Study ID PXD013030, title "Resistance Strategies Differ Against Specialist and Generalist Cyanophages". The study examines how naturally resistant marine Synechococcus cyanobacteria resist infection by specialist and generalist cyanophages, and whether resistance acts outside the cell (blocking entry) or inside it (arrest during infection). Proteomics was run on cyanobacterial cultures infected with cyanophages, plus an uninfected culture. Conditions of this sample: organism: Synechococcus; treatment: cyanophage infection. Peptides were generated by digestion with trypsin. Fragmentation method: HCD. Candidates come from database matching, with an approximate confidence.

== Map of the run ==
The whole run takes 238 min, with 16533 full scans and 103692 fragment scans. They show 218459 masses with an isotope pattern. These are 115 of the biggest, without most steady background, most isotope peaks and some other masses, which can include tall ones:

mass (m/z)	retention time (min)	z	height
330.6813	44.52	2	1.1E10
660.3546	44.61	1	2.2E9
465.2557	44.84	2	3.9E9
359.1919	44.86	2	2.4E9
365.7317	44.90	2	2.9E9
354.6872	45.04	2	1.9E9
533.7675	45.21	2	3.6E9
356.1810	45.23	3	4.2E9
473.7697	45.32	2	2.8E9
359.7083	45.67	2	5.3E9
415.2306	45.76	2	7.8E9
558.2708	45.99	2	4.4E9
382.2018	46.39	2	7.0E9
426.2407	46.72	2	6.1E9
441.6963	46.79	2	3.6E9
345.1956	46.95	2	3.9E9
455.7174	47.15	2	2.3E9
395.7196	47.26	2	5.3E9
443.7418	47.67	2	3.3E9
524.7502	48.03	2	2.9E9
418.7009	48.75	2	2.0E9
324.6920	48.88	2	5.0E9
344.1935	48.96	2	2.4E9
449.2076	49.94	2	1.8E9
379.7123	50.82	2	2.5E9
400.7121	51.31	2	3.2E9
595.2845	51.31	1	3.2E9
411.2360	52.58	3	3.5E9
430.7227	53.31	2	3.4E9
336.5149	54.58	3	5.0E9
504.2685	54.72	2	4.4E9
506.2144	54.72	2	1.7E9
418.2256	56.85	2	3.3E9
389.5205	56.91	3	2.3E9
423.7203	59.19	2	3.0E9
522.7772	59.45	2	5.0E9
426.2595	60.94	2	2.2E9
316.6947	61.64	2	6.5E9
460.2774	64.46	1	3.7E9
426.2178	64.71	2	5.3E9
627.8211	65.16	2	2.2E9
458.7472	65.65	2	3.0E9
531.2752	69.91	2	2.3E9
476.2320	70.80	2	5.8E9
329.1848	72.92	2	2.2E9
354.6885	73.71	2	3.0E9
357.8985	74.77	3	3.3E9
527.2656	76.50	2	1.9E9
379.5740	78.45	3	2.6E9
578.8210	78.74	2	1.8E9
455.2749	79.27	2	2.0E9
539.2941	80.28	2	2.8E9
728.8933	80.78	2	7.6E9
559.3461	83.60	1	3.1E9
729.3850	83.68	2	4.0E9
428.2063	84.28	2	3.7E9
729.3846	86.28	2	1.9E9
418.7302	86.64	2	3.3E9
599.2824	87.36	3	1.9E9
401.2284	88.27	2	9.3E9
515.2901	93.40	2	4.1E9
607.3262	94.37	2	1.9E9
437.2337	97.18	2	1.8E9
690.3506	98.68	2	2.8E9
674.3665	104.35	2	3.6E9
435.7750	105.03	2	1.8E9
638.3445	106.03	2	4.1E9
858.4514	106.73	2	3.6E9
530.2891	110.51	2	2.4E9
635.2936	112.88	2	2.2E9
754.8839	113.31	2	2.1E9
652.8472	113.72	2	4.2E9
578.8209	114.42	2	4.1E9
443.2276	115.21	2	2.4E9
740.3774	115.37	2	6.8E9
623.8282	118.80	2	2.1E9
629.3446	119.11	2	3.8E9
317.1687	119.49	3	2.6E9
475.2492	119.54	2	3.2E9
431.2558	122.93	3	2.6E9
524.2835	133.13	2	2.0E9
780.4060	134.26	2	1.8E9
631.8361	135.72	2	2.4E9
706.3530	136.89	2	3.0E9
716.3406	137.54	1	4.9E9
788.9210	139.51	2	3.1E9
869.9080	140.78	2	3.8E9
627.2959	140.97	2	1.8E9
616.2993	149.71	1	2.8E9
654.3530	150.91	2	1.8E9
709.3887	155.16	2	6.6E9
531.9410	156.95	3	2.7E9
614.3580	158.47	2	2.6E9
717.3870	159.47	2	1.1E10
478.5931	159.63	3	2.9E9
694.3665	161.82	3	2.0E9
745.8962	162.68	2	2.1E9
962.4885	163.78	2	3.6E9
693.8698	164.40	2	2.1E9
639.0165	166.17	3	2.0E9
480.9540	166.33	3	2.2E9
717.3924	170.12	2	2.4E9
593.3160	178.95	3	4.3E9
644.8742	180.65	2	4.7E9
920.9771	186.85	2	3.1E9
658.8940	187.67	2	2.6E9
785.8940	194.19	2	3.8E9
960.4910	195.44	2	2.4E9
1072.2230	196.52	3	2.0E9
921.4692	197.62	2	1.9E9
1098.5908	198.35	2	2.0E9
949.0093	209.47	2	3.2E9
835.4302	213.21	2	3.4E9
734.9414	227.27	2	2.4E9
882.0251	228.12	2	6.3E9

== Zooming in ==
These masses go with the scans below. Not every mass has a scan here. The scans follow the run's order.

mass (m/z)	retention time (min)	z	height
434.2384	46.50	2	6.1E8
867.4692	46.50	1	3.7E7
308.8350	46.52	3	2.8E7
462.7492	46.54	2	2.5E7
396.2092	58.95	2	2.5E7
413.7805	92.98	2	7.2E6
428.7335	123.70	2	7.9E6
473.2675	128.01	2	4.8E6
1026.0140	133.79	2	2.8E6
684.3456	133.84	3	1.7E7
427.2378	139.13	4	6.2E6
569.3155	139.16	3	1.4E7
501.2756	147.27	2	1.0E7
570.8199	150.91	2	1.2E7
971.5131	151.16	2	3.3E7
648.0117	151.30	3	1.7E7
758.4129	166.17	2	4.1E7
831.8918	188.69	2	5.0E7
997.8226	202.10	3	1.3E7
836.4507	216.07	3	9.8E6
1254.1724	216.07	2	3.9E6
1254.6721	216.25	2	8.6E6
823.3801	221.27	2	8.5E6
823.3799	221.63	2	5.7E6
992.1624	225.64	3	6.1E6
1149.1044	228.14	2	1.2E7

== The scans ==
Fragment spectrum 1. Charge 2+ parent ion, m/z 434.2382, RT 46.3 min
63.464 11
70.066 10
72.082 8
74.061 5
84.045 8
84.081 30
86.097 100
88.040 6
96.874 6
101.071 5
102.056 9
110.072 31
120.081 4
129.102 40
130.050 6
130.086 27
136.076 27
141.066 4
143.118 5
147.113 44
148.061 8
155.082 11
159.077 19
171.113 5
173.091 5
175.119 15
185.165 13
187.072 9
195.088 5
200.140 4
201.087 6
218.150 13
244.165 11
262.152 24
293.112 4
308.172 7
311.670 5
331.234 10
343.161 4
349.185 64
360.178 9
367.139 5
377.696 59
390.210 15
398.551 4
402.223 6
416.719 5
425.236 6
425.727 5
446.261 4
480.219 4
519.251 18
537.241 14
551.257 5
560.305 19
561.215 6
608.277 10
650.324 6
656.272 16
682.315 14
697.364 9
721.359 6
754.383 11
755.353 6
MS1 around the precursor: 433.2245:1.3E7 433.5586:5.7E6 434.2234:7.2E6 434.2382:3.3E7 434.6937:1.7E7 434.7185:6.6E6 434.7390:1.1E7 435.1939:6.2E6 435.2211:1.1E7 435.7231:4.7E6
Interpreted peaks: Imm-K-NH3 84.081 | Imm-L/I 86.097 | Imm-D 88.040 | Imm-H 110.072 | y1-H2O 129.102 | y1-NH3 130.086 | a2 143.118 | y1 147.113 | b2 171.113 | int(GH) 195.088 | y2-H2O 200.140 | y2 218.150 | b3 308.172 | y3 331.234 | int(NDL) 343.161 | y6^2 349.185 | int(HND) 367.139 | y7^2 377.696 | prec-H2O^2 425.236 | prec-NH3^2 425.727 | y4 446.261 | int(HNDL) 480.219 | b5 537.241 | y5 560.305 | b6 650.324 | y6 697.364 | b7 721.359 | y7 754.383
Top candidate: LGHNDLAK
Estimated confidence: near certain, 99%
Not ruled out: none in contention

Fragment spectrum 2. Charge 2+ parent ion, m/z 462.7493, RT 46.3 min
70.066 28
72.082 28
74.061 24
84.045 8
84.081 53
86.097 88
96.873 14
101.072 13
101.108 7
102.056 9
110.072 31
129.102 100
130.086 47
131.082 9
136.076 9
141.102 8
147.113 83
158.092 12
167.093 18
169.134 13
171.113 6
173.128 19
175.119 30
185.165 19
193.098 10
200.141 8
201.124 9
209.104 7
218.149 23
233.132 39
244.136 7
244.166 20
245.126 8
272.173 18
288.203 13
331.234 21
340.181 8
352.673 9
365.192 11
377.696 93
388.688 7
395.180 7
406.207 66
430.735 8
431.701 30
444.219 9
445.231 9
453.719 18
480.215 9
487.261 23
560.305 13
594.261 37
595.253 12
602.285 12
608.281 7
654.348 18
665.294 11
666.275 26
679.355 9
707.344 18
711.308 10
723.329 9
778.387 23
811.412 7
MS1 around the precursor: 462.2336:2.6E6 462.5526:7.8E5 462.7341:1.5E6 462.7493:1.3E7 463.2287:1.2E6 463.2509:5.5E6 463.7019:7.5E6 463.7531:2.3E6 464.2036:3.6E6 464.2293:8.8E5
Against scan 1, the neutral mass is about 57.02 Da heavier. Shared peaks include that scan's b2, y1, y2, y3 and y5. Moved by the same mass, divided by the ion's charge: that scan's b3 to 365.192, b5 to 594.261, b6 to 707.344, b7 to 778.387, y6^2 to 377.696.
Interpreted peaks: Imm-K-NH3 84.081 | Imm-L/I 86.097 | Imm-K 101.108 | Imm-H 110.072 | y1-H2O 129.102 | y1-NH3 130.086 | y1 147.113 | b2 171.113 | y2-H2O 200.141 | y2-NH3 201.124 | y2 218.149 | y3 331.234 | b3 365.192 | y6^2 377.696 | y7^2 406.207 | y5 560.305 | b5 594.261 | a6 679.355 | b6 707.344 | b7 778.387 | y7 811.412
Top candidate: LGH[Carbamidomethyl]NDLAK
Estimated confidence: very likely, 90%
Not ruled out: none in contention

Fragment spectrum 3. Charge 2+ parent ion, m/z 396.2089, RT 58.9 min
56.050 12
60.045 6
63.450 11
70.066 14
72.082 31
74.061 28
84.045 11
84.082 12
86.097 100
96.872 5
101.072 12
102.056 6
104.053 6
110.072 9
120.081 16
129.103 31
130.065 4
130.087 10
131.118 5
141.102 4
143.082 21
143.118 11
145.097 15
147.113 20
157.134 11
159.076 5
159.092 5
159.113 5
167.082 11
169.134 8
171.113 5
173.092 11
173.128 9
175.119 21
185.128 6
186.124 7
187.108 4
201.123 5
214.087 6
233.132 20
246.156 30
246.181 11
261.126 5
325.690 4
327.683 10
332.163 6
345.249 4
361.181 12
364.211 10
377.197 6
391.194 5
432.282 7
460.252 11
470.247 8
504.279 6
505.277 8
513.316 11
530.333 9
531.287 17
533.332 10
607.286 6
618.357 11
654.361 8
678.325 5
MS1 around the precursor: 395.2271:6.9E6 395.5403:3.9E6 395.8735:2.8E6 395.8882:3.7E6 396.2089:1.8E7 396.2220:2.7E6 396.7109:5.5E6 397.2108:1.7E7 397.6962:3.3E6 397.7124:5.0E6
Interpreted peaks: Imm-V 72.082 | Imm-L/I 86.097 | Imm-M 104.053 | y1 175.119 | a2 233.132 | y2 246.156 | b2 261.126 | b3 332.163 | y3 361.181 | y4 460.252 | y5 531.287
Top candidate: M[Oxidation]LAVDAR
Estimated confidence: near certain, 98%
Not ruled out: none in contention

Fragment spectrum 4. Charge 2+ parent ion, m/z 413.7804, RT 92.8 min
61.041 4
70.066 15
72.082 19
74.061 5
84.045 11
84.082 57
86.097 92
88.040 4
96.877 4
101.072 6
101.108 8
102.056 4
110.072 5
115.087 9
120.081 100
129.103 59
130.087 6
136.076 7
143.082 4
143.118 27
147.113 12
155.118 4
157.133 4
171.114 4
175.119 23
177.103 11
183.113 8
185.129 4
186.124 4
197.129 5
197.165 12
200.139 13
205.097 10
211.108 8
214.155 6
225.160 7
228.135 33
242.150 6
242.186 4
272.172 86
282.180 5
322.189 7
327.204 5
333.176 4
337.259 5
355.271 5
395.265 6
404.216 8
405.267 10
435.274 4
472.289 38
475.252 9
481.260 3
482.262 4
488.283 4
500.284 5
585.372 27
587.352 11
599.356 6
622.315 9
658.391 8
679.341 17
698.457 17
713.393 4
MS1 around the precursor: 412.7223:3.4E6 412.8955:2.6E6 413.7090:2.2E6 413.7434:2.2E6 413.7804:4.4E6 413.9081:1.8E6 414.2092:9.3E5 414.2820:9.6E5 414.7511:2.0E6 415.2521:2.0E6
Interpreted peaks: Imm-P 70.066 | Imm-K-NH3 84.082 | Imm-L/I 86.097 | a1 101.108 | y1 175.119 | b2-NH3 225.160 | y4-NH3^2 228.135 | b2 242.186 | b3-H2O 337.259 | b3 355.271 | prec-NH3^2 405.267 | y4 472.289 | y5 585.372 | y6 698.457
Top candidate: KLLPSLR
Estimated confidence: near certain, 98%
Not ruled out: none in contention

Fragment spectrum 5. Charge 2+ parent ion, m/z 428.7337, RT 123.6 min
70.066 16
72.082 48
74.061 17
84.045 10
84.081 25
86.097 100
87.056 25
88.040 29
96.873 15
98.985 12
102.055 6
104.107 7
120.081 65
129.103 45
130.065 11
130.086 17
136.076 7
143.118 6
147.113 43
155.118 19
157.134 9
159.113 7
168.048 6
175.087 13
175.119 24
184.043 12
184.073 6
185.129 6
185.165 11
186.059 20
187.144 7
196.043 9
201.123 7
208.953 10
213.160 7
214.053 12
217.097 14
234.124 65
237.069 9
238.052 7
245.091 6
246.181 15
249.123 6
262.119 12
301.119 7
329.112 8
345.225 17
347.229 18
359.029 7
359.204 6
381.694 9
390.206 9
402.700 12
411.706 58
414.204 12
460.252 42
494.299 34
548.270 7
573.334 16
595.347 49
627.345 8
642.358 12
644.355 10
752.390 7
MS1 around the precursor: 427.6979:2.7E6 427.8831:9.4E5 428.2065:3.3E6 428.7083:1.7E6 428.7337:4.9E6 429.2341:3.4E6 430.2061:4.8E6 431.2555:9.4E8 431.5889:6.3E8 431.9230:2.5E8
Interpreted peaks: Imm-V 72.082 | Imm-T 74.061 | Imm-K-NH3 84.081 | a1 87.056 | Imm-F 120.081 | y1-H2O 129.103 | y1-NH3 130.086 | y1 147.113 | a2 234.124 | b2-NH3 245.091 | y2 246.181 | b2 262.119 | y3 347.229 | y4 494.299 | y5 595.347
Top candidate: NFTFTVK
Estimated confidence: near certain, 99%
Not ruled out: none in contention

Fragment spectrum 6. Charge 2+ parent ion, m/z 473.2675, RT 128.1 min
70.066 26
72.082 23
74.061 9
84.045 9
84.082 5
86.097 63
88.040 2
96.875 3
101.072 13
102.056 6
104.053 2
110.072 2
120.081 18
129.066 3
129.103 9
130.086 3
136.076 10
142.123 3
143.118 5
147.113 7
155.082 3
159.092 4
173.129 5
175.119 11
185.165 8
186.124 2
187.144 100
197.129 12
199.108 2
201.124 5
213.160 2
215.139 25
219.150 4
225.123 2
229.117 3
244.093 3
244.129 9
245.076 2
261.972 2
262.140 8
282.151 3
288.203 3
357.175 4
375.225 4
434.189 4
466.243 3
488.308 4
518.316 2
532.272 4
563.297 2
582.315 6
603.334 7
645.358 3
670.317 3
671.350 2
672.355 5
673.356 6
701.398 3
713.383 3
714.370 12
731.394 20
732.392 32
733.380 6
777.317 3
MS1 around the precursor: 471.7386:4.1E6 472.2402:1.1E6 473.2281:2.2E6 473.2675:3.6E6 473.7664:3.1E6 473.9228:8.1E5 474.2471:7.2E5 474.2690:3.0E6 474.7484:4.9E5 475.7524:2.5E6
Interpreted peaks: a1 74.061 | Imm-Q-NH3 84.045 | Imm-K-NH3 84.082 | Imm-L/I 86.097 | Imm-D 88.040 | Imm-Q 101.072 | y1-H2O 129.103 | y1-NH3 130.086 | y1 147.113 | a2 187.144 | b2-H2O 197.129 | int(DL-CO) 201.124 | b2 215.139 | int(DL) 229.117 | int(QD) 244.093 | y2-H2O 244.129 | y2 262.140 | int(LQD) 357.175 | y3 375.225 | y4 488.308 | y5 603.334 | y6-H2O 713.383 | y6-NH3 714.370 | y6 731.394
Top candidate: TLQDLIDK
Estimated confidence: near certain, 99%
Not ruled out: none in contention

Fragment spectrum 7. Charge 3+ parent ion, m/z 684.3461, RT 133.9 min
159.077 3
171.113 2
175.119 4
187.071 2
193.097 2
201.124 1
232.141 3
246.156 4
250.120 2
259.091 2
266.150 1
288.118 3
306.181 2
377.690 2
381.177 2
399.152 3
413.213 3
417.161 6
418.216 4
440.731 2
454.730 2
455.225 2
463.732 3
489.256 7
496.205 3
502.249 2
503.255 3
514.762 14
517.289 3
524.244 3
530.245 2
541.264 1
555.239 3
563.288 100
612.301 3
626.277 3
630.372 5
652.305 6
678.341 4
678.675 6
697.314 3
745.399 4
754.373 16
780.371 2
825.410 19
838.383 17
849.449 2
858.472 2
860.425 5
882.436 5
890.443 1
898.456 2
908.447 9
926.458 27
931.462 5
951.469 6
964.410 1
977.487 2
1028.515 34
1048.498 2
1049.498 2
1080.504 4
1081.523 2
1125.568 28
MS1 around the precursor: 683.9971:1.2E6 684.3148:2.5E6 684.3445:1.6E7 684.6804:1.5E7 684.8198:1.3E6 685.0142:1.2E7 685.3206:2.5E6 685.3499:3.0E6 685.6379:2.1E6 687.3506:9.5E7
Interpreted peaks: int(EG-CO) 159.077 | y1 175.119 | int(EG) 187.071 | y2 232.141 | int(PPA) 266.150 | b8^2 377.690 | int(PPAD) 381.177 | int(PADD) 399.152 | b9^2 413.213 | y3 418.216 | b10-H2O^2 454.730 | b10^2 463.732 | int(PPADD) 496.205 | b11-H2O^2 503.255 | y9^2 514.762 | y4 517.289 | b5 541.264 | int(PEGEAA) 555.239 | y10^2 563.288 | b6 612.301 | y5 630.372 | prec-H2O^3 678.341 | prec-NH3^3 678.675 | y6 745.399 | b8 754.373 | b9 825.410 | y7 860.425 | b10-H2O 908.447 | b10 926.458 | y8 931.462 | y9 1028.515 | y10 1125.568
Top candidate: KPEGEAAAATPPADDLVWGR
Estimated confidence: near certain, 99%
Not ruled out: none in contention

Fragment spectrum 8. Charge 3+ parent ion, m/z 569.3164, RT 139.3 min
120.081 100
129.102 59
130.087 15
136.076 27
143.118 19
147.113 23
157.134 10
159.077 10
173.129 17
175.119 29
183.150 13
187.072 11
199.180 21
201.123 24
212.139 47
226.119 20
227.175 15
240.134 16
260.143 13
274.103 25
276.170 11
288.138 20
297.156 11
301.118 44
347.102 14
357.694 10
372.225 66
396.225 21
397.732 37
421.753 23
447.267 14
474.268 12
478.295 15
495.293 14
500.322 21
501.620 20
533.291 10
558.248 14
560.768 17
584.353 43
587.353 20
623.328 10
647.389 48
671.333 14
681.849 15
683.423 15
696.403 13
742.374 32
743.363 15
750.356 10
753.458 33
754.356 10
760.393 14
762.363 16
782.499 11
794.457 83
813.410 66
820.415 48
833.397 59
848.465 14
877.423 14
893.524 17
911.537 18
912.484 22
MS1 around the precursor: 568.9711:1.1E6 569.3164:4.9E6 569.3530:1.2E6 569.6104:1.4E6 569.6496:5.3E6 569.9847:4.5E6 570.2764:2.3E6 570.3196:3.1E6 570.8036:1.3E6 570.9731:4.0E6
Interpreted peaks: Imm-F 120.081 | y1-H2O 129.102 | y1-NH3 130.087 | y1 147.113 | a2 159.077 | b2 187.072 | y3 372.225 | y6^2 397.732 | y7^2 447.267 | y8-NH3^2 474.268 | y4 500.322 | b5 558.248 | y5 647.389 | b6 671.333 | y12^2 696.403 | b7 742.374 | y6 794.457 | b8 813.410 | y7 893.524 | b9 912.484
Top candidate: ADQKDLAAVFFKPQK
Estimated confidence: near certain, 99%
Not ruled out: none in contention

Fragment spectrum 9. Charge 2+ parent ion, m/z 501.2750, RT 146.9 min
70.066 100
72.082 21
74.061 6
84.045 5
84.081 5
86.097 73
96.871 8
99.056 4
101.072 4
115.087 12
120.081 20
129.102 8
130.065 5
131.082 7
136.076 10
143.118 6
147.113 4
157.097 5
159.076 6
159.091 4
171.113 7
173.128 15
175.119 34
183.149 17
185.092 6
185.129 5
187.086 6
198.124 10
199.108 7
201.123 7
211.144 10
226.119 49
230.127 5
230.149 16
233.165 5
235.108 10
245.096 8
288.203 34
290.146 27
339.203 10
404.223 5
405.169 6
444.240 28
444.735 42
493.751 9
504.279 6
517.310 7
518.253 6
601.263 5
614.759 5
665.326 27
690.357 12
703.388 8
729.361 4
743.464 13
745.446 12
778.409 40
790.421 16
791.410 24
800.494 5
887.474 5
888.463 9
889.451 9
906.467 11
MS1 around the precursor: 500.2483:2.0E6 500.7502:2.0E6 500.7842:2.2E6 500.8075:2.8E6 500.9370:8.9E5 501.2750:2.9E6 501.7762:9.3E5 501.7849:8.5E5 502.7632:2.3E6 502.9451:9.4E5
Interpreted peaks: Imm-P 70.066 | Imm-T 74.061 | Imm-L/I 86.097 | Imm-W 159.091 | int(PT-CO) 171.113 | y1 175.119 | a2 183.149 | int(PT) 199.108 | b2 211.144 | y2 288.203 | y7^2 444.735 | y4 504.279 | int(PTWTD) 601.263 | y5 690.357 | y6 791.410 | y7 888.463
Top candidate: LPTWTDIR
Estimated confidence: near certain, 99%
Not ruled out: none in contention

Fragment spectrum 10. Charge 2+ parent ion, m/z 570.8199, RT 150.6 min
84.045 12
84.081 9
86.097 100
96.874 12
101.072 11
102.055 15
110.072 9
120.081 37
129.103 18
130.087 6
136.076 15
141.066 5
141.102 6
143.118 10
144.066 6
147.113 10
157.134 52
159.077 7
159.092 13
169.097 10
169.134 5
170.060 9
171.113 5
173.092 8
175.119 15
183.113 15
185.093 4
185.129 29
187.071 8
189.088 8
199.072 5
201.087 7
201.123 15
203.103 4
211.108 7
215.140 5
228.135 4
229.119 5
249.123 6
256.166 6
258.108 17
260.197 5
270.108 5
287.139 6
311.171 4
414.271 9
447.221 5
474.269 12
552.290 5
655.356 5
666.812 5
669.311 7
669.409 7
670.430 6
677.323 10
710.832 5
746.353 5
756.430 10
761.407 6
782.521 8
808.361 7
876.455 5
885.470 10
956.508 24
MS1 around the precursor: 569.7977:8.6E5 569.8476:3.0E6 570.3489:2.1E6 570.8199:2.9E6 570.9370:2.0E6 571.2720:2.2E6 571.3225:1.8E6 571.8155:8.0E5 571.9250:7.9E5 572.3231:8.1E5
Interpreted peaks: Imm-E-H2O 84.045 | Imm-K-NH3 84.081 | Imm-L/I 86.097 | Imm-E 102.055 | y1-H2O 129.103 | y1-NH3 130.087 | Imm-Y 136.076 | y1 147.113 | a2 157.134 | b2 185.129 | b3 256.166 | y2 260.197 | y6 756.430 | y7 885.470 | y8 956.508
Top candidate: ALAEYYAVLK
Estimated confidence: near certain, 99%
Not ruled out: none in contention

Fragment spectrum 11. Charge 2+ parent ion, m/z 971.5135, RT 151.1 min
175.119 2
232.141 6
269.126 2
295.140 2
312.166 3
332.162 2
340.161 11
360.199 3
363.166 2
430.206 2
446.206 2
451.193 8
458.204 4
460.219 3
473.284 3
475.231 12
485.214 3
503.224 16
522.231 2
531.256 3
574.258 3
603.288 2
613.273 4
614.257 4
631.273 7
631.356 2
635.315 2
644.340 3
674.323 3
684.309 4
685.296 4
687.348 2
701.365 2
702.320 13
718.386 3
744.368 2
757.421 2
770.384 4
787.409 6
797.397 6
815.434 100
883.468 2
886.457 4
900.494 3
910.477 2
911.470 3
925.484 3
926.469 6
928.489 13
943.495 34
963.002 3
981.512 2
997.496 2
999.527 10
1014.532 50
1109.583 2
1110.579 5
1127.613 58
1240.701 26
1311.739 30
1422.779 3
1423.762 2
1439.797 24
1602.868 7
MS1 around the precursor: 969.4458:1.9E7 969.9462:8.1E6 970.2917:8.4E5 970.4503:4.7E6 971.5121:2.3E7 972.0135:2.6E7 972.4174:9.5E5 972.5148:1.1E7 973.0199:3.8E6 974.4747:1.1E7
Interpreted peaks: y1 175.119 | y2 232.141 | b4 269.126 | a5 312.166 | int(PAY) 332.162 | b5 340.161 | y3 360.199 | int(AYQ) 363.166 | int(PAYQ) 460.219 | y4 473.284 | a6 475.231 | b6-H2O 485.214 | b6 503.224 | int(PAYQA) 531.256 | b7-H2O 613.273 | b7-NH3 614.257 | y6 631.356 | int(PAYQAI) 644.340 | a8 674.323 | b8-H2O 684.309 | b8-NH3 685.296 | y7-NH3 701.365 | b8 702.320 | y7 718.386 | b9-H2O 797.397 | y8 815.434 | a10 900.494 | b10-H2O 910.477 | b10-NH3 911.470 | y9-H2O 925.484 | y9-NH3 926.469 | b10 928.489 | y9 943.495 | prec-NH3^2 963.002 | b11-H2O 981.512 | b11 999.527 | y10 1014.532 | b12-H2O 1109.583 | y11 1127.613 | y12 1240.701 | y13 1311.739 | y14-NH3 1422.779 | y14 1439.797 | y15 1602.868
Top candidate: GGGPAYQAILAQPSGTLQGR
Estimated confidence: near certain, 99%
Not ruled out: none in contention

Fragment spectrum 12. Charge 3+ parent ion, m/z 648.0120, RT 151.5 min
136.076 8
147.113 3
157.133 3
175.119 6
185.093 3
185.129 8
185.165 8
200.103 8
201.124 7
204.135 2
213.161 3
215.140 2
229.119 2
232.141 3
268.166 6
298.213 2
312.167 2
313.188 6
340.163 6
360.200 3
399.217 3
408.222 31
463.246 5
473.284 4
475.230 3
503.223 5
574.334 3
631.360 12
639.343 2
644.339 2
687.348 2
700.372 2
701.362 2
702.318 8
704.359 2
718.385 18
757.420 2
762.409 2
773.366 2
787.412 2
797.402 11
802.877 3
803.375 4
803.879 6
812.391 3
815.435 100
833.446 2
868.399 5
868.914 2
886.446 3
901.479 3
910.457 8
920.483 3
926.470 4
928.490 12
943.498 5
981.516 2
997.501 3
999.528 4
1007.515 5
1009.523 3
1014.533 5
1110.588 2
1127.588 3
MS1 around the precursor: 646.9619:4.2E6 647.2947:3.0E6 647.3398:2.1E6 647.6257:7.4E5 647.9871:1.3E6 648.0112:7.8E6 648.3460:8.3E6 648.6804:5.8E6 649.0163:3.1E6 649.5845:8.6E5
The same neutral mass as scan 11, in a different charge state and at about the same time. The peaks in common include scan 11's y2, y3, y4, y6, y7, y8, y9 and y10.
Interpreted peaks: Imm-Y 136.076 | int(AI-CO) 157.133 | y1 175.119 | int(PS) 185.093 | int(AI) 185.129 | int(QA) 200.103 | int(TL) 215.140 | y2 232.141 | int(AIL) 298.213 | a5 312.167 | int(QAI) 313.188 | b5 340.163 | y3 360.200 | y8-H2O^2 399.217 | y8^2 408.222 | y9-H2O^2 463.246 | y4 473.284 | a6 475.230 | b6 503.223 | y5 574.334 | y6 631.360 | int(PAYQAI) 644.339 | y7-H2O 700.372 | y7-NH3 701.362 | b8 702.318 | y7 718.385 | b9-H2O 797.402 | y8 815.435 | y9-NH3 926.470 | b10 928.490 | y9 943.498 | b11-H2O 981.516 | y10-NH3 997.501 | b11 999.528 | y10 1014.533 | y11-NH3 1110.588 | b12 1127.588
Top candidate: GGGPAYQAILAQPSGTLQGR
Estimated confidence: near certain, 99%
Not ruled out: none in contention

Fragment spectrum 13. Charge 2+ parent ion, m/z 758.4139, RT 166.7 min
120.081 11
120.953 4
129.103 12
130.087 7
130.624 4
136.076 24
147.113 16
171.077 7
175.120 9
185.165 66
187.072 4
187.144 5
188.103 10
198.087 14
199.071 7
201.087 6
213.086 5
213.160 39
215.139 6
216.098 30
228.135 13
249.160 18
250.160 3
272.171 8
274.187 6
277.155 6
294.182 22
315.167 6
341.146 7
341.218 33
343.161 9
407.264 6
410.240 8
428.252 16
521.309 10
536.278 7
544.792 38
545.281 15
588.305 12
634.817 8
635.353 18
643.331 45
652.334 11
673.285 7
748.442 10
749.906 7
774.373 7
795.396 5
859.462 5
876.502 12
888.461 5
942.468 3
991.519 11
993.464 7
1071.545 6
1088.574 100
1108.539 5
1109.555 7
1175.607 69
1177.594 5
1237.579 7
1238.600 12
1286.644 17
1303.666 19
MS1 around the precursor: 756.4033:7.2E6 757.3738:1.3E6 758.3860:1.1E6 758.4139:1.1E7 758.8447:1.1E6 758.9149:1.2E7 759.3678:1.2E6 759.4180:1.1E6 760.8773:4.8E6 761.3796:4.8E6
Interpreted peaks: Imm-F 120.081 | y1-H2O 129.103 | y1-NH3 130.087 | y1 147.113 | a2 185.165 | int(QS-CO) 188.103 | int(QS-H2O) 198.087 | int(PD) 213.086 | b2 213.160 | int(QS) 216.098 | int(VQ) 228.135 | y2-NH3 277.155 | y2 294.182 | int(VQS) 315.167 | int(PDQ) 341.146 | b3 341.218 | y3 407.264 | b4-H2O 410.240 | b4 428.252 | y4 521.309 | y9-NH3^2 536.278 | y9^2 544.792 | y10^2 588.305 | y5 635.353 | y11-H2O^2 643.331 | y11^2 652.334 | y6 748.442 | prec-NH3^2 749.906 | y7-NH3 859.462 | y7 876.502 | y8 991.519 | y9-NH3 1071.545 | y9 1088.574 | b10 1109.555 | y10 1175.607 | y11-NH3 1286.644 | y11 1303.666
Top candidate: LVQSPDQLNNLFK
Estimated confidence: near certain, 99%
Not ruled out: none in contention

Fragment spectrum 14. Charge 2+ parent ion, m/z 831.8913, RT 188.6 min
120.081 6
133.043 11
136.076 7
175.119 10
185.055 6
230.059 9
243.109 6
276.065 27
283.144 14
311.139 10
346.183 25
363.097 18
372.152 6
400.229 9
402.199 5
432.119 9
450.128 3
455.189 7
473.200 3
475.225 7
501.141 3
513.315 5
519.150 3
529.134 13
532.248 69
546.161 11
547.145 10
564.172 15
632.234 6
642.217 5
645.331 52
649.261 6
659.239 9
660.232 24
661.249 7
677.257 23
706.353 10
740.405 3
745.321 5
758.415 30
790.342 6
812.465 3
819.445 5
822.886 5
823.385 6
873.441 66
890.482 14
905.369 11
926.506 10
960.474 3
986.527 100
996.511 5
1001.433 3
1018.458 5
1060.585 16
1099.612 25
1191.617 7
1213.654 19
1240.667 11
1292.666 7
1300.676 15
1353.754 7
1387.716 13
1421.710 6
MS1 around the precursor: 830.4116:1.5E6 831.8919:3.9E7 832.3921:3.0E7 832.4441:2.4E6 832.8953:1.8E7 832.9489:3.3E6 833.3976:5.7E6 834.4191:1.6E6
Interpreted peaks: a1 133.043 | y1 175.119 | b2 276.065 | y3 346.183 | b3 363.097 | int(SSNI) 402.199 | b4-H2O 432.119 | b4 450.128 | y4 475.225 | y5 532.248 | b5-H2O 546.161 | b5-NH3 547.145 | b5 564.172 | y6 645.331 | a6 649.261 | b6-H2O 659.239 | b6-NH3 660.232 | b6 677.257 | y7-H2O 740.405 | y7 758.415 | b7 790.342 | prec-H2O^2 822.886 | prec-NH3^2 823.385 | y8 873.441 | b8 905.369 | y9 986.527 | b9-NH3 1001.433 | b9 1018.458 | y10 1099.612 | y11 1213.654 | y12 1300.676 | y13 1387.716
Top candidate: C[Carbamidomethyl]DSSNILDILGEGNR
Estimated confidence: near certain, 99%
Not ruled out: none in contention
Apparently also in the isolation window: FYLGGSLNGLELPQR, 2+, precursor 832.45. Ions: b2 311.139 | y3 400.229 | y4 513.315 | y7 812.465 | y8 926.506 | y12 1240.667 | y13 1353.754

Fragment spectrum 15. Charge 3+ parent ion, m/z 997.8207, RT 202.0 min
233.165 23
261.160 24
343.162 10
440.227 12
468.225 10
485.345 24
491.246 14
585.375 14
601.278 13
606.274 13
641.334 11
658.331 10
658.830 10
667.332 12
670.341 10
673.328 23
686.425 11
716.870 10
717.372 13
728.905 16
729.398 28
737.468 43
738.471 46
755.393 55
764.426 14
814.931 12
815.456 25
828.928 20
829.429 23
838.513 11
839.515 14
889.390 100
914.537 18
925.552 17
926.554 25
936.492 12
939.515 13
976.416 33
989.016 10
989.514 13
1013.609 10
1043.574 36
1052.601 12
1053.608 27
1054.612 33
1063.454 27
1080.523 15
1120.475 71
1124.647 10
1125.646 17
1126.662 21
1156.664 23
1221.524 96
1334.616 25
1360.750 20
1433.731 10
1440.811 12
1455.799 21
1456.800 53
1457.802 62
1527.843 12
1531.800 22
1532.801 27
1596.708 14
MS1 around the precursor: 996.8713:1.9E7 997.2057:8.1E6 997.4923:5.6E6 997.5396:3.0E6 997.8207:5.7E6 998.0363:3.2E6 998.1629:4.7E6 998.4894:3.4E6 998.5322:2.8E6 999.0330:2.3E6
Interpreted peaks: int(IDN) 343.162 | y4 491.246 | b5 601.278 | y5 606.274 | b11^2 641.334 | b13^2 755.393 | b14^2 828.928 | b14^2 iso1 829.429 | y8 889.390 | b8 939.515 | y9 976.416 | b9 1052.601 | b9 iso1 1053.608 | b9 iso2 1054.612 | y10 1063.454 | y11 1120.475 | y12 1221.524 | y13 1334.616 | y15 1596.708
Top candidate: LGPWM[Oxidation]KPIIDNIDFITGSSPGEDSEQK selected as M+1
Estimated confidence: likely, 65%
Not ruled out: LGPW[Oxidation]MKPIIDNIDFITGSSPGEDSEQK selected as M+1 (long shot, 30%)
The site of the modification is ambiguous.

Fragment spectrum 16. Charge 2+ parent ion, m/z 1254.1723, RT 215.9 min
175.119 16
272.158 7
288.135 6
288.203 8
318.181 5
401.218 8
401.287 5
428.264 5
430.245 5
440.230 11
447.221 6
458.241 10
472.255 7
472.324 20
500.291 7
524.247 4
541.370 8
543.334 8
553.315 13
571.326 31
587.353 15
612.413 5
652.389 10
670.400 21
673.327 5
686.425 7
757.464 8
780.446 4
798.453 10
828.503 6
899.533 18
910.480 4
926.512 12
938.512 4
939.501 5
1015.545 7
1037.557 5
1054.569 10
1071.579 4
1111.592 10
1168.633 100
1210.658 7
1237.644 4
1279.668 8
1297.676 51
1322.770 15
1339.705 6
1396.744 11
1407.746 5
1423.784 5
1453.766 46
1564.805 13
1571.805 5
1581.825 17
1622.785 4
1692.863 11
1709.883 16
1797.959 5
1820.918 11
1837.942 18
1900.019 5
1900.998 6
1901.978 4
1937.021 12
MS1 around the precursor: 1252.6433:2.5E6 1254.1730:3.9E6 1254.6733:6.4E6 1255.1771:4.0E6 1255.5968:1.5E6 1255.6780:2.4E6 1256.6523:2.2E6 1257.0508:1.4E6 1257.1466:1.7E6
Interpreted peaks: y1 175.119 | b3 272.158 | int(TW) 288.135 | y2 288.203 | int(TWL) 401.218 | y3 401.287 | a4 430.245 | b4-H2O 440.230 | b4 458.241 | y4 472.324 | int(VTWL) 500.291 | a5 543.334 | b5-H2O 553.315 | b5 571.326 | y5 587.353 | b6-H2O 652.389 | b6 670.400 | y6 686.425 | y7 757.464 | b7-H2O 780.446 | b7 798.453 | y9 899.533 | b8 926.512 | b9 1054.569 | y11 1071.579 | b10 1111.592 | y12 1168.633 | b11 1210.658 | y13-H2O 1279.668 | y13 1297.676 | b12 1339.705 | y14 1396.744 | y15 1453.766 | y16-NH3 1564.805 | y16 1581.825 | y17-NH3 1692.863 | y17 1709.883 | y18-NH3 1820.918 | y18 1837.942 | y19 1937.021
Top candidate: AVTWLVQQQGVEPGDAAAVDALLR
Estimated confidence: near certain, 99%
Not ruled out: none in contention

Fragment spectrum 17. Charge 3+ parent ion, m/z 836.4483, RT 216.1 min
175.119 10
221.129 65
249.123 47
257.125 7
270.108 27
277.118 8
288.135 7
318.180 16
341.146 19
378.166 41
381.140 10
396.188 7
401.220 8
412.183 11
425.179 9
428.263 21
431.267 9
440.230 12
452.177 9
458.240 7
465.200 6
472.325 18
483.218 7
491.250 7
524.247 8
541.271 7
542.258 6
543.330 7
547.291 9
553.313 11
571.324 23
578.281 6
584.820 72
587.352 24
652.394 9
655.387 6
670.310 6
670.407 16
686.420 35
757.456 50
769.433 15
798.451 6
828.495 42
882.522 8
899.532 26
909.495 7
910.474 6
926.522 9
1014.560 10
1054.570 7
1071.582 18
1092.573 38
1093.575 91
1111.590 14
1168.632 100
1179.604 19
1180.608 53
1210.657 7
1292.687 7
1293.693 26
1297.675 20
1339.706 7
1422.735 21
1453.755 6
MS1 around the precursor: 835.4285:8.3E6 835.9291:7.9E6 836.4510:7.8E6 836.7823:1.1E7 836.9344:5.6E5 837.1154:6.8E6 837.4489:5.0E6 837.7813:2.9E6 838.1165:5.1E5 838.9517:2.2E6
The same neutral mass as scan 16, at another charge and at about the same time. The peaks in common include that scan's y5, y6, y7, y9, y11, y12, y13 and y15.
Interpreted peaks: y1 175.119 | int(QQ) 257.125 | int(PGD) 270.108 | int(TW) 288.135 | int(PGDA) 341.146 | int(TWL) 401.220 | int(PGDAA) 412.183 | b4-H2O 440.230 | b4 458.240 | y4 472.325 | int(PGDAAA) 483.218 | a5 543.330 | b5-H2O 553.313 | b5 571.324 | y12^2 584.820 | y5 587.352 | y6 686.420 | y7 757.456 | b7 798.451 | y8 828.495 | y9 899.532 | y18-H2O^2 910.474 | y10 1014.560 | b9 1054.570 | y11 1071.582 | b10-H2O 1093.575 | b10 1111.590 | y12 1168.632 | b11 1210.657 | y13 1297.675 | b12 1339.706 | y15 1453.755
Top candidate: AVTWLVQQQGVEPGDAAAVDALLR
Estimated confidence: near certain, 99%
Not ruled out: none in contention
Apparently also in the isolation window: TFELSPSWYVEALK, 2+, precursor 835.43. Ions: b2 249.123 | b3 378.166 | b4 491.250 | b5 578.281 | y9 1092.573 | y10 1179.604 | y11 1292.687

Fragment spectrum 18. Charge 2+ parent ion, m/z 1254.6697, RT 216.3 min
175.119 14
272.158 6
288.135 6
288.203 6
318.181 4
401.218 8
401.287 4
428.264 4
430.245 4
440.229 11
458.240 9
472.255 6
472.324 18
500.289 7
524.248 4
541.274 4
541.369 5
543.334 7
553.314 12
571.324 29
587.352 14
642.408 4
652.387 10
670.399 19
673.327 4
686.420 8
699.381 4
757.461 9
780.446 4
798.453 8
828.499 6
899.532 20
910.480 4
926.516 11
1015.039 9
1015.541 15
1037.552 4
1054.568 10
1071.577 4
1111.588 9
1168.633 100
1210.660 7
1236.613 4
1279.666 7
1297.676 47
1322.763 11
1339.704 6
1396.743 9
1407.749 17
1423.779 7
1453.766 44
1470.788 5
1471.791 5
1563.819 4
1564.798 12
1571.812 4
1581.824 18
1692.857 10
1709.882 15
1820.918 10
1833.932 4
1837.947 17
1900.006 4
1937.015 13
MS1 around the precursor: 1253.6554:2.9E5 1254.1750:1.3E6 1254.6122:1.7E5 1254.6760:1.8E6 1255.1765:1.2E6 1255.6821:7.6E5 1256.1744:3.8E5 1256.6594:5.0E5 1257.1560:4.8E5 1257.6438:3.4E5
Interpreted peaks: y1 175.119 | b3 272.158 | int(TW) 288.135 | y2 288.203 | int(TWL) 401.218 | y3 401.287 | a4 430.245 | b4-H2O 440.229 | b4 458.240 | y4 472.324 | int(VTWL) 500.289 | a5 543.334 | b5-H2O 553.314 | b5 571.324 | y5 587.352 | b6-H2O 652.387 | b6 670.399 | y6 686.420 | y7 757.461 | b7-H2O 780.446 | b7 798.453 | y8 828.499 | y9 899.532 | b8 926.516 | b9 1054.568 | y11 1071.577 | b10 1111.588 | y12 1168.633 | b11 1210.660 | y13-H2O 1279.666 | y13 1297.676 | b12 1339.704 | y14 1396.743 | y15 1453.766 | y16-H2O 1563.819 | y16-NH3 1564.798 | y16 1581.824 | y17-NH3 1692.857 | y17 1709.882 | y18-NH3 1820.918 | y18 1837.947 | y19 1937.015
Top candidate: AVTWLVQQQGVEPGDAAAVDALLR selected as M+1
Estimated confidence: near certain, 99%
Not ruled out: none in contention

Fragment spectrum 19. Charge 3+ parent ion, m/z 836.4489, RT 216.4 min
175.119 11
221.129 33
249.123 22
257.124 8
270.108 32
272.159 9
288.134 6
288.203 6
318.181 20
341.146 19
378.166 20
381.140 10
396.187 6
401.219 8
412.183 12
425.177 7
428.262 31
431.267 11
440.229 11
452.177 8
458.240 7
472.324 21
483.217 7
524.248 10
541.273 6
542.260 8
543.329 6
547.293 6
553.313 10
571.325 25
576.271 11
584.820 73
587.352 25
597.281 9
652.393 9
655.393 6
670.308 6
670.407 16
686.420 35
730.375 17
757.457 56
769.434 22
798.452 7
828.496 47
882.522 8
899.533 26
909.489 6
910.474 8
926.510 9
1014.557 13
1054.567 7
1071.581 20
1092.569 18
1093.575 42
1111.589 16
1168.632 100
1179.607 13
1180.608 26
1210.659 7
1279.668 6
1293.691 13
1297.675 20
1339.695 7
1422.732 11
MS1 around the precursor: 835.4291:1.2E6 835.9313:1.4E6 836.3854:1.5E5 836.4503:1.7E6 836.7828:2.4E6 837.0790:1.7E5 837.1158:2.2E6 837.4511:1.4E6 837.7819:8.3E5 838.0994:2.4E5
Same precursor as scan 17 and at about the same time. Shared peaks include that scan's y7, y8, y9, y10, y11, y12, y12^2 and y13.
Interpreted peaks: y1 175.119 | int(QQ) 257.124 | int(PGD) 270.108 | b3 272.159 | int(TW) 288.134 | y2 288.203 | int(PGDA) 341.146 | int(TWL) 401.219 | int(PGDAA) 412.183 | b4-H2O 440.229 | b4 458.240 | y4 472.324 | int(PGDAAA) 483.217 | a5 543.329 | b5-H2O 553.313 | b5 571.325 | y12^2 584.820 | y5 587.352 | y6 686.420 | y7 757.457 | b7 798.452 | y8 828.496 | y9 899.533 | b8-NH3 909.489 | y18-H2O^2 910.474 | b8 926.510 | y10 1014.557 | b9 1054.567 | y11 1071.581 | b10-H2O 1093.575 | b10 1111.589 | y12 1168.632 | b11 1210.659 | y13-H2O 1279.668 | y13 1297.675 | b12 1339.695
Top candidate: AVTWLVQQQGVEPGDAAAVDALLR
Estimated confidence: near certain, 99%
Not ruled out: none in contention

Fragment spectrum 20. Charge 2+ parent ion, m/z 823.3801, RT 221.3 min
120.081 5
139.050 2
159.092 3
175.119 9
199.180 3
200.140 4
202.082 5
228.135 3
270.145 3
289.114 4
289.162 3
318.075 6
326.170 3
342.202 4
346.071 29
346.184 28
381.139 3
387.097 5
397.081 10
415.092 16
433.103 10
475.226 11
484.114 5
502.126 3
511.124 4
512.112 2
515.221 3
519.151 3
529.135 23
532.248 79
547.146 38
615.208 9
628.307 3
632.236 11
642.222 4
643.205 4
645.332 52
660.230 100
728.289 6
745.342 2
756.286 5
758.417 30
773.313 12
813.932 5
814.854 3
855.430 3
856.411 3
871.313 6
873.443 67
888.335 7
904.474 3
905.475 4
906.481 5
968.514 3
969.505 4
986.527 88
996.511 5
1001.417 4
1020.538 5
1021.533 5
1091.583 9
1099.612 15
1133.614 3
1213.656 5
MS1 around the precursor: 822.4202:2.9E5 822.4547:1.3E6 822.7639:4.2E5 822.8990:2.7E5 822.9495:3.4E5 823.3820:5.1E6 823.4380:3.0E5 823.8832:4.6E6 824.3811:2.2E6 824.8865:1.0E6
Compared with scan 14, the neutral mass is about 17.02 Da lighter. Shared peaks include that scan's y4, y5, y6, y7, y8, y9, y10 and y11. Moved by the same mass: scan 14's b3 to 346.071, b4 to 433.103, b5 to 547.146, b6 to 660.230, b7 to 773.313.
Interpreted peaks: y1 175.119 | int(NI-CO) 200.140 | int(SN) 202.082 | int(NI) 228.135 | int(SSN) 289.114 | y2 289.162 | a3 318.075 | int(ILD) 342.202 | b3 346.071 | y3 346.184 | b4-H2O 415.092 | b4 433.103 | y4 475.226 | y5-NH3 515.221 | a5 519.151 | b5-H2O 529.135 | y5 532.248 | b5 547.146 | y6-NH3 628.307 | a6 632.236 | b6-H2O 642.222 | b6-NH3 643.205 | y6 645.332 | b6 660.230 | b7-NH3 756.286 | y7 758.417 | b7 773.313 | y8-H2O 855.430 | y8-NH3 856.411 | b8-NH3 871.313 | y8 873.443 | b8 888.335 | y9-H2O 968.514 | y9-NH3 969.505 | y9 986.527 | b9 1001.417 | y10 1099.612 | y11 1213.656
Top candidate: C[Pyro-carbamidomethyl]DSSNILDILGEGNR
Estimated confidence: likely, 70%
Not ruled out: other (long shot, 30%)

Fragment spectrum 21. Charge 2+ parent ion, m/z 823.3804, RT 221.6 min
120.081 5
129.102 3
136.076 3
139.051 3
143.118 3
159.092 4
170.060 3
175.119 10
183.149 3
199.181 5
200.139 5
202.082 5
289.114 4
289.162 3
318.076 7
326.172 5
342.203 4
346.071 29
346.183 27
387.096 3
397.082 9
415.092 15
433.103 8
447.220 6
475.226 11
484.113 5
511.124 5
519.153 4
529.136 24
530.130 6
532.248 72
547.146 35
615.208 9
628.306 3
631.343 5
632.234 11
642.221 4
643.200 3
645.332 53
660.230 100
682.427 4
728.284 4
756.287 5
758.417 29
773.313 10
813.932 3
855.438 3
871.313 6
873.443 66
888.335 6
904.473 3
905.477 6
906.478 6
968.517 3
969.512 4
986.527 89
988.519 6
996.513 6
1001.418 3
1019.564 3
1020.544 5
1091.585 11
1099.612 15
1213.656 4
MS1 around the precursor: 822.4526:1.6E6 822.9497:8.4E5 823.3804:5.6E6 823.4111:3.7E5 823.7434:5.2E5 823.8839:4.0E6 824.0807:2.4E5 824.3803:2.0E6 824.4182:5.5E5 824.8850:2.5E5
Against scan 14, the neutral mass is about 17.02 Da lighter. Shared peaks include that scan's y4, y5, y6, y7, y8, y9, y10 and y11. Moved by the same mass: scan 14's b3 to 346.071, b4 to 433.103, b5 to 547.146, b6 to 660.230, b7 to 773.313.
Interpreted peaks: y1 175.119 | int(SN) 202.082 | int(SSN) 289.114 | y2 289.162 | a3 318.076 | int(ILD) 342.203 | b3 346.071 | y3 346.183 | b4-H2O 415.092 | b4 433.103 | y4 475.226 | a5 519.153 | b5-H2O 529.136 | y5 532.248 | b5 547.146 | y6-NH3 628.306 | a6 632.234 | b6-H2O 642.221 | b6-NH3 643.200 | y6 645.332 | b6 660.230 | b7-NH3 756.287 | y7 758.417 | b7 773.313 | y8-H2O 855.438 | b8-NH3 871.313 | y8 873.443 | b8 888.335 | y9-H2O 968.517 | y9-H2O iso1 969.512 | y9 986.527 | b9 1001.418 | y10 1099.612 | y11 1213.656
Top candidate: C[Pyro-carbamidomethyl]DSSNILDILGEGNR
Estimated confidence: likely, 70%
Not ruled out: other (long shot, 30%)

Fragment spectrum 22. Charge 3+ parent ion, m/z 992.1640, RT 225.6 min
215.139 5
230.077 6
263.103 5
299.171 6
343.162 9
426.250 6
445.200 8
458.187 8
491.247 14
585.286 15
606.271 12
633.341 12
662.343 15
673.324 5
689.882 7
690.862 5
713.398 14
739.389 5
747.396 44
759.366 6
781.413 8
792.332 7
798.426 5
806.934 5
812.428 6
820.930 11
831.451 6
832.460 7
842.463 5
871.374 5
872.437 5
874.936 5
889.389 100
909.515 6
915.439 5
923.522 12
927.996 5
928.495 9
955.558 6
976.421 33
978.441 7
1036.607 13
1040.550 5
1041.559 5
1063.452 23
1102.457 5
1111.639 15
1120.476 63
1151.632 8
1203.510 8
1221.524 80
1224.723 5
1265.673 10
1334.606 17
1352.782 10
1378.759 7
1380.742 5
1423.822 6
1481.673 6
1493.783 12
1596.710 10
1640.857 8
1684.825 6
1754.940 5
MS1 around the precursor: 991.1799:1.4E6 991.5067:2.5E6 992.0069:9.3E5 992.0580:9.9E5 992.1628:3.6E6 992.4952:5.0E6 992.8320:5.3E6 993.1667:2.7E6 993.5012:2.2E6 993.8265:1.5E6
Interpreted peaks: int(IT) 215.139 | int(DN) 230.077 | int(DF) 263.103 | int(IDN) 343.162 | y8^2 445.200 | int(DNID) 458.187 | y4 491.247 | b5 585.286 | y5 606.271 | b11^2 633.341 | b12^2 689.882 | b13^2 747.396 | y7 792.332 | b14^2 820.930 | y8-H2O 871.374 | y8 889.389 | b8 923.522 | b16^2 927.996 | b16^2 iso1 928.495 | y9 976.421 | b9 1036.607 | y10 1063.452 | y11-H2O 1102.457 | y11 1120.476 | b10 1151.632 | y12-H2O 1203.510 | y12 1221.524 | b11 1265.673 | y13 1334.606 | b12 1378.759 | y14 1481.673 | b13 1493.783 | y15 1596.710 | b14 1640.857
Top candidate: LGPWMKPIIDNIDFITGSSPGEDSEQK
Estimated confidence: very likely, 90%
Not ruled out: none in contention

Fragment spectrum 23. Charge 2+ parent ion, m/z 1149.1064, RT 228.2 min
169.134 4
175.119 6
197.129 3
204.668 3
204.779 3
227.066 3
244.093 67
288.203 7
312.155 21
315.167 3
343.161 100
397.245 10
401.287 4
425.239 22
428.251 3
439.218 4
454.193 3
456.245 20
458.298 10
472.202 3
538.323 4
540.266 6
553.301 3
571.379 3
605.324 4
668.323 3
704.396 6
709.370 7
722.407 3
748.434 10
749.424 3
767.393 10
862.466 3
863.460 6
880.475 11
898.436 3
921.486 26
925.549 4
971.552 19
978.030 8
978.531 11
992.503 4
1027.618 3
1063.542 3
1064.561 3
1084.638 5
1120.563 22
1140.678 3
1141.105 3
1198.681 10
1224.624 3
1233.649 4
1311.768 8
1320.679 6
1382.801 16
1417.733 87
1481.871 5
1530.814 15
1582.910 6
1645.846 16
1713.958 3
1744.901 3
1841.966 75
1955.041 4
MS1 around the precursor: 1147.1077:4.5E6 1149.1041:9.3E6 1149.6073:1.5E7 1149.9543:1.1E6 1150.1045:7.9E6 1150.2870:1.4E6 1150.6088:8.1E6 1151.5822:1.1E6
Interpreted peaks: int(PV-CO) 169.134 | y1 175.119 | int(PV) 197.129 | b2-NH3 227.066 | b2 244.093 | y2 288.203 | int(PVD) 312.155 | a3 315.167 | b3 343.161 | y3 401.287 | int(LPVD) 425.239 | a4 428.251 | b4-NH3 439.218 | b4 456.245 | b5 553.301 | y13^2 709.370 | y6 748.434 | b7 767.393 | b8-H2O 862.466 | y7 863.460 | b8 880.475 | y17^2 921.486 | y18^2 978.030 | y18^2 iso1 978.531 | y8 992.503 | y9 1063.542 | b10 1064.561 | y10 1120.563 | y11 1233.649 | y12 1320.679 | y13 1417.733 | y14 1530.814 | y15 1645.846 | y16 1744.901 | y17 1841.966 | y18 1955.041
Top candidate: DQVLPVDLPSLGAEDFAELLR
Estimated confidence: near certain, 99%
Not ruled out: none in contention

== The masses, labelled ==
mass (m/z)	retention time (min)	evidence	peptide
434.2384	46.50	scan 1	LGHNDLAK
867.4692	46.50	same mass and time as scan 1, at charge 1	LGHNDLAK
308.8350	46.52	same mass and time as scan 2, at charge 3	LGH[Carbamidomethyl]NDLAK
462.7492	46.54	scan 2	LGH[Carbamidomethyl]NDLAK
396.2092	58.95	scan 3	M[Oxidation]LAVDAR
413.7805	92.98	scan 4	KLLPSLR
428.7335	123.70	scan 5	NFTFTVK
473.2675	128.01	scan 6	TLQDLIDK
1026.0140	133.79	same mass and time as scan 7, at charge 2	KPEGEAAAATPPADDLVWGR
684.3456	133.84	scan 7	KPEGEAAAATPPADDLVWGR
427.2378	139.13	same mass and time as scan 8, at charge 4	ADQKDLAAVFFKPQK
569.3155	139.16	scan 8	ADQKDLAAVFFKPQK
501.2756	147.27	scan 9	LPTWTDIR
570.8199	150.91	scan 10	ALAEYYAVLK
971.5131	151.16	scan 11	GGGPAYQAILAQPSGTLQGR
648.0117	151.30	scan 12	GGGPAYQAILAQPSGTLQGR
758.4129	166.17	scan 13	LVQSPDQLNNLFK
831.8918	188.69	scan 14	C[Carbamidomethyl]DSSNILDILGEGNR
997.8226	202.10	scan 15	LGPWM[Oxidation]KPIIDNIDFITGSSPGEDSEQK selected as M+1 (site uncertain)
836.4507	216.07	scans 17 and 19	AVTWLVQQQGVEPGDAAAVDALLR
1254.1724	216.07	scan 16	AVTWLVQQQGVEPGDAAAVDALLR
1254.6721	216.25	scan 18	AVTWLVQQQGVEPGDAAAVDALLR selected as M+1
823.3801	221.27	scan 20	C[Pyro-carbamidomethyl]DSSNILDILGEGNR (uncertain)
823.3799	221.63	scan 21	C[Pyro-carbamidomethyl]DSSNILDILGEGNR (uncertain)
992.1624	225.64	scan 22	LGPWMKPIIDNIDFITGSSPGEDSEQK
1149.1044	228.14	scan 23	DQVLPVDLPSLGAEDFAELLR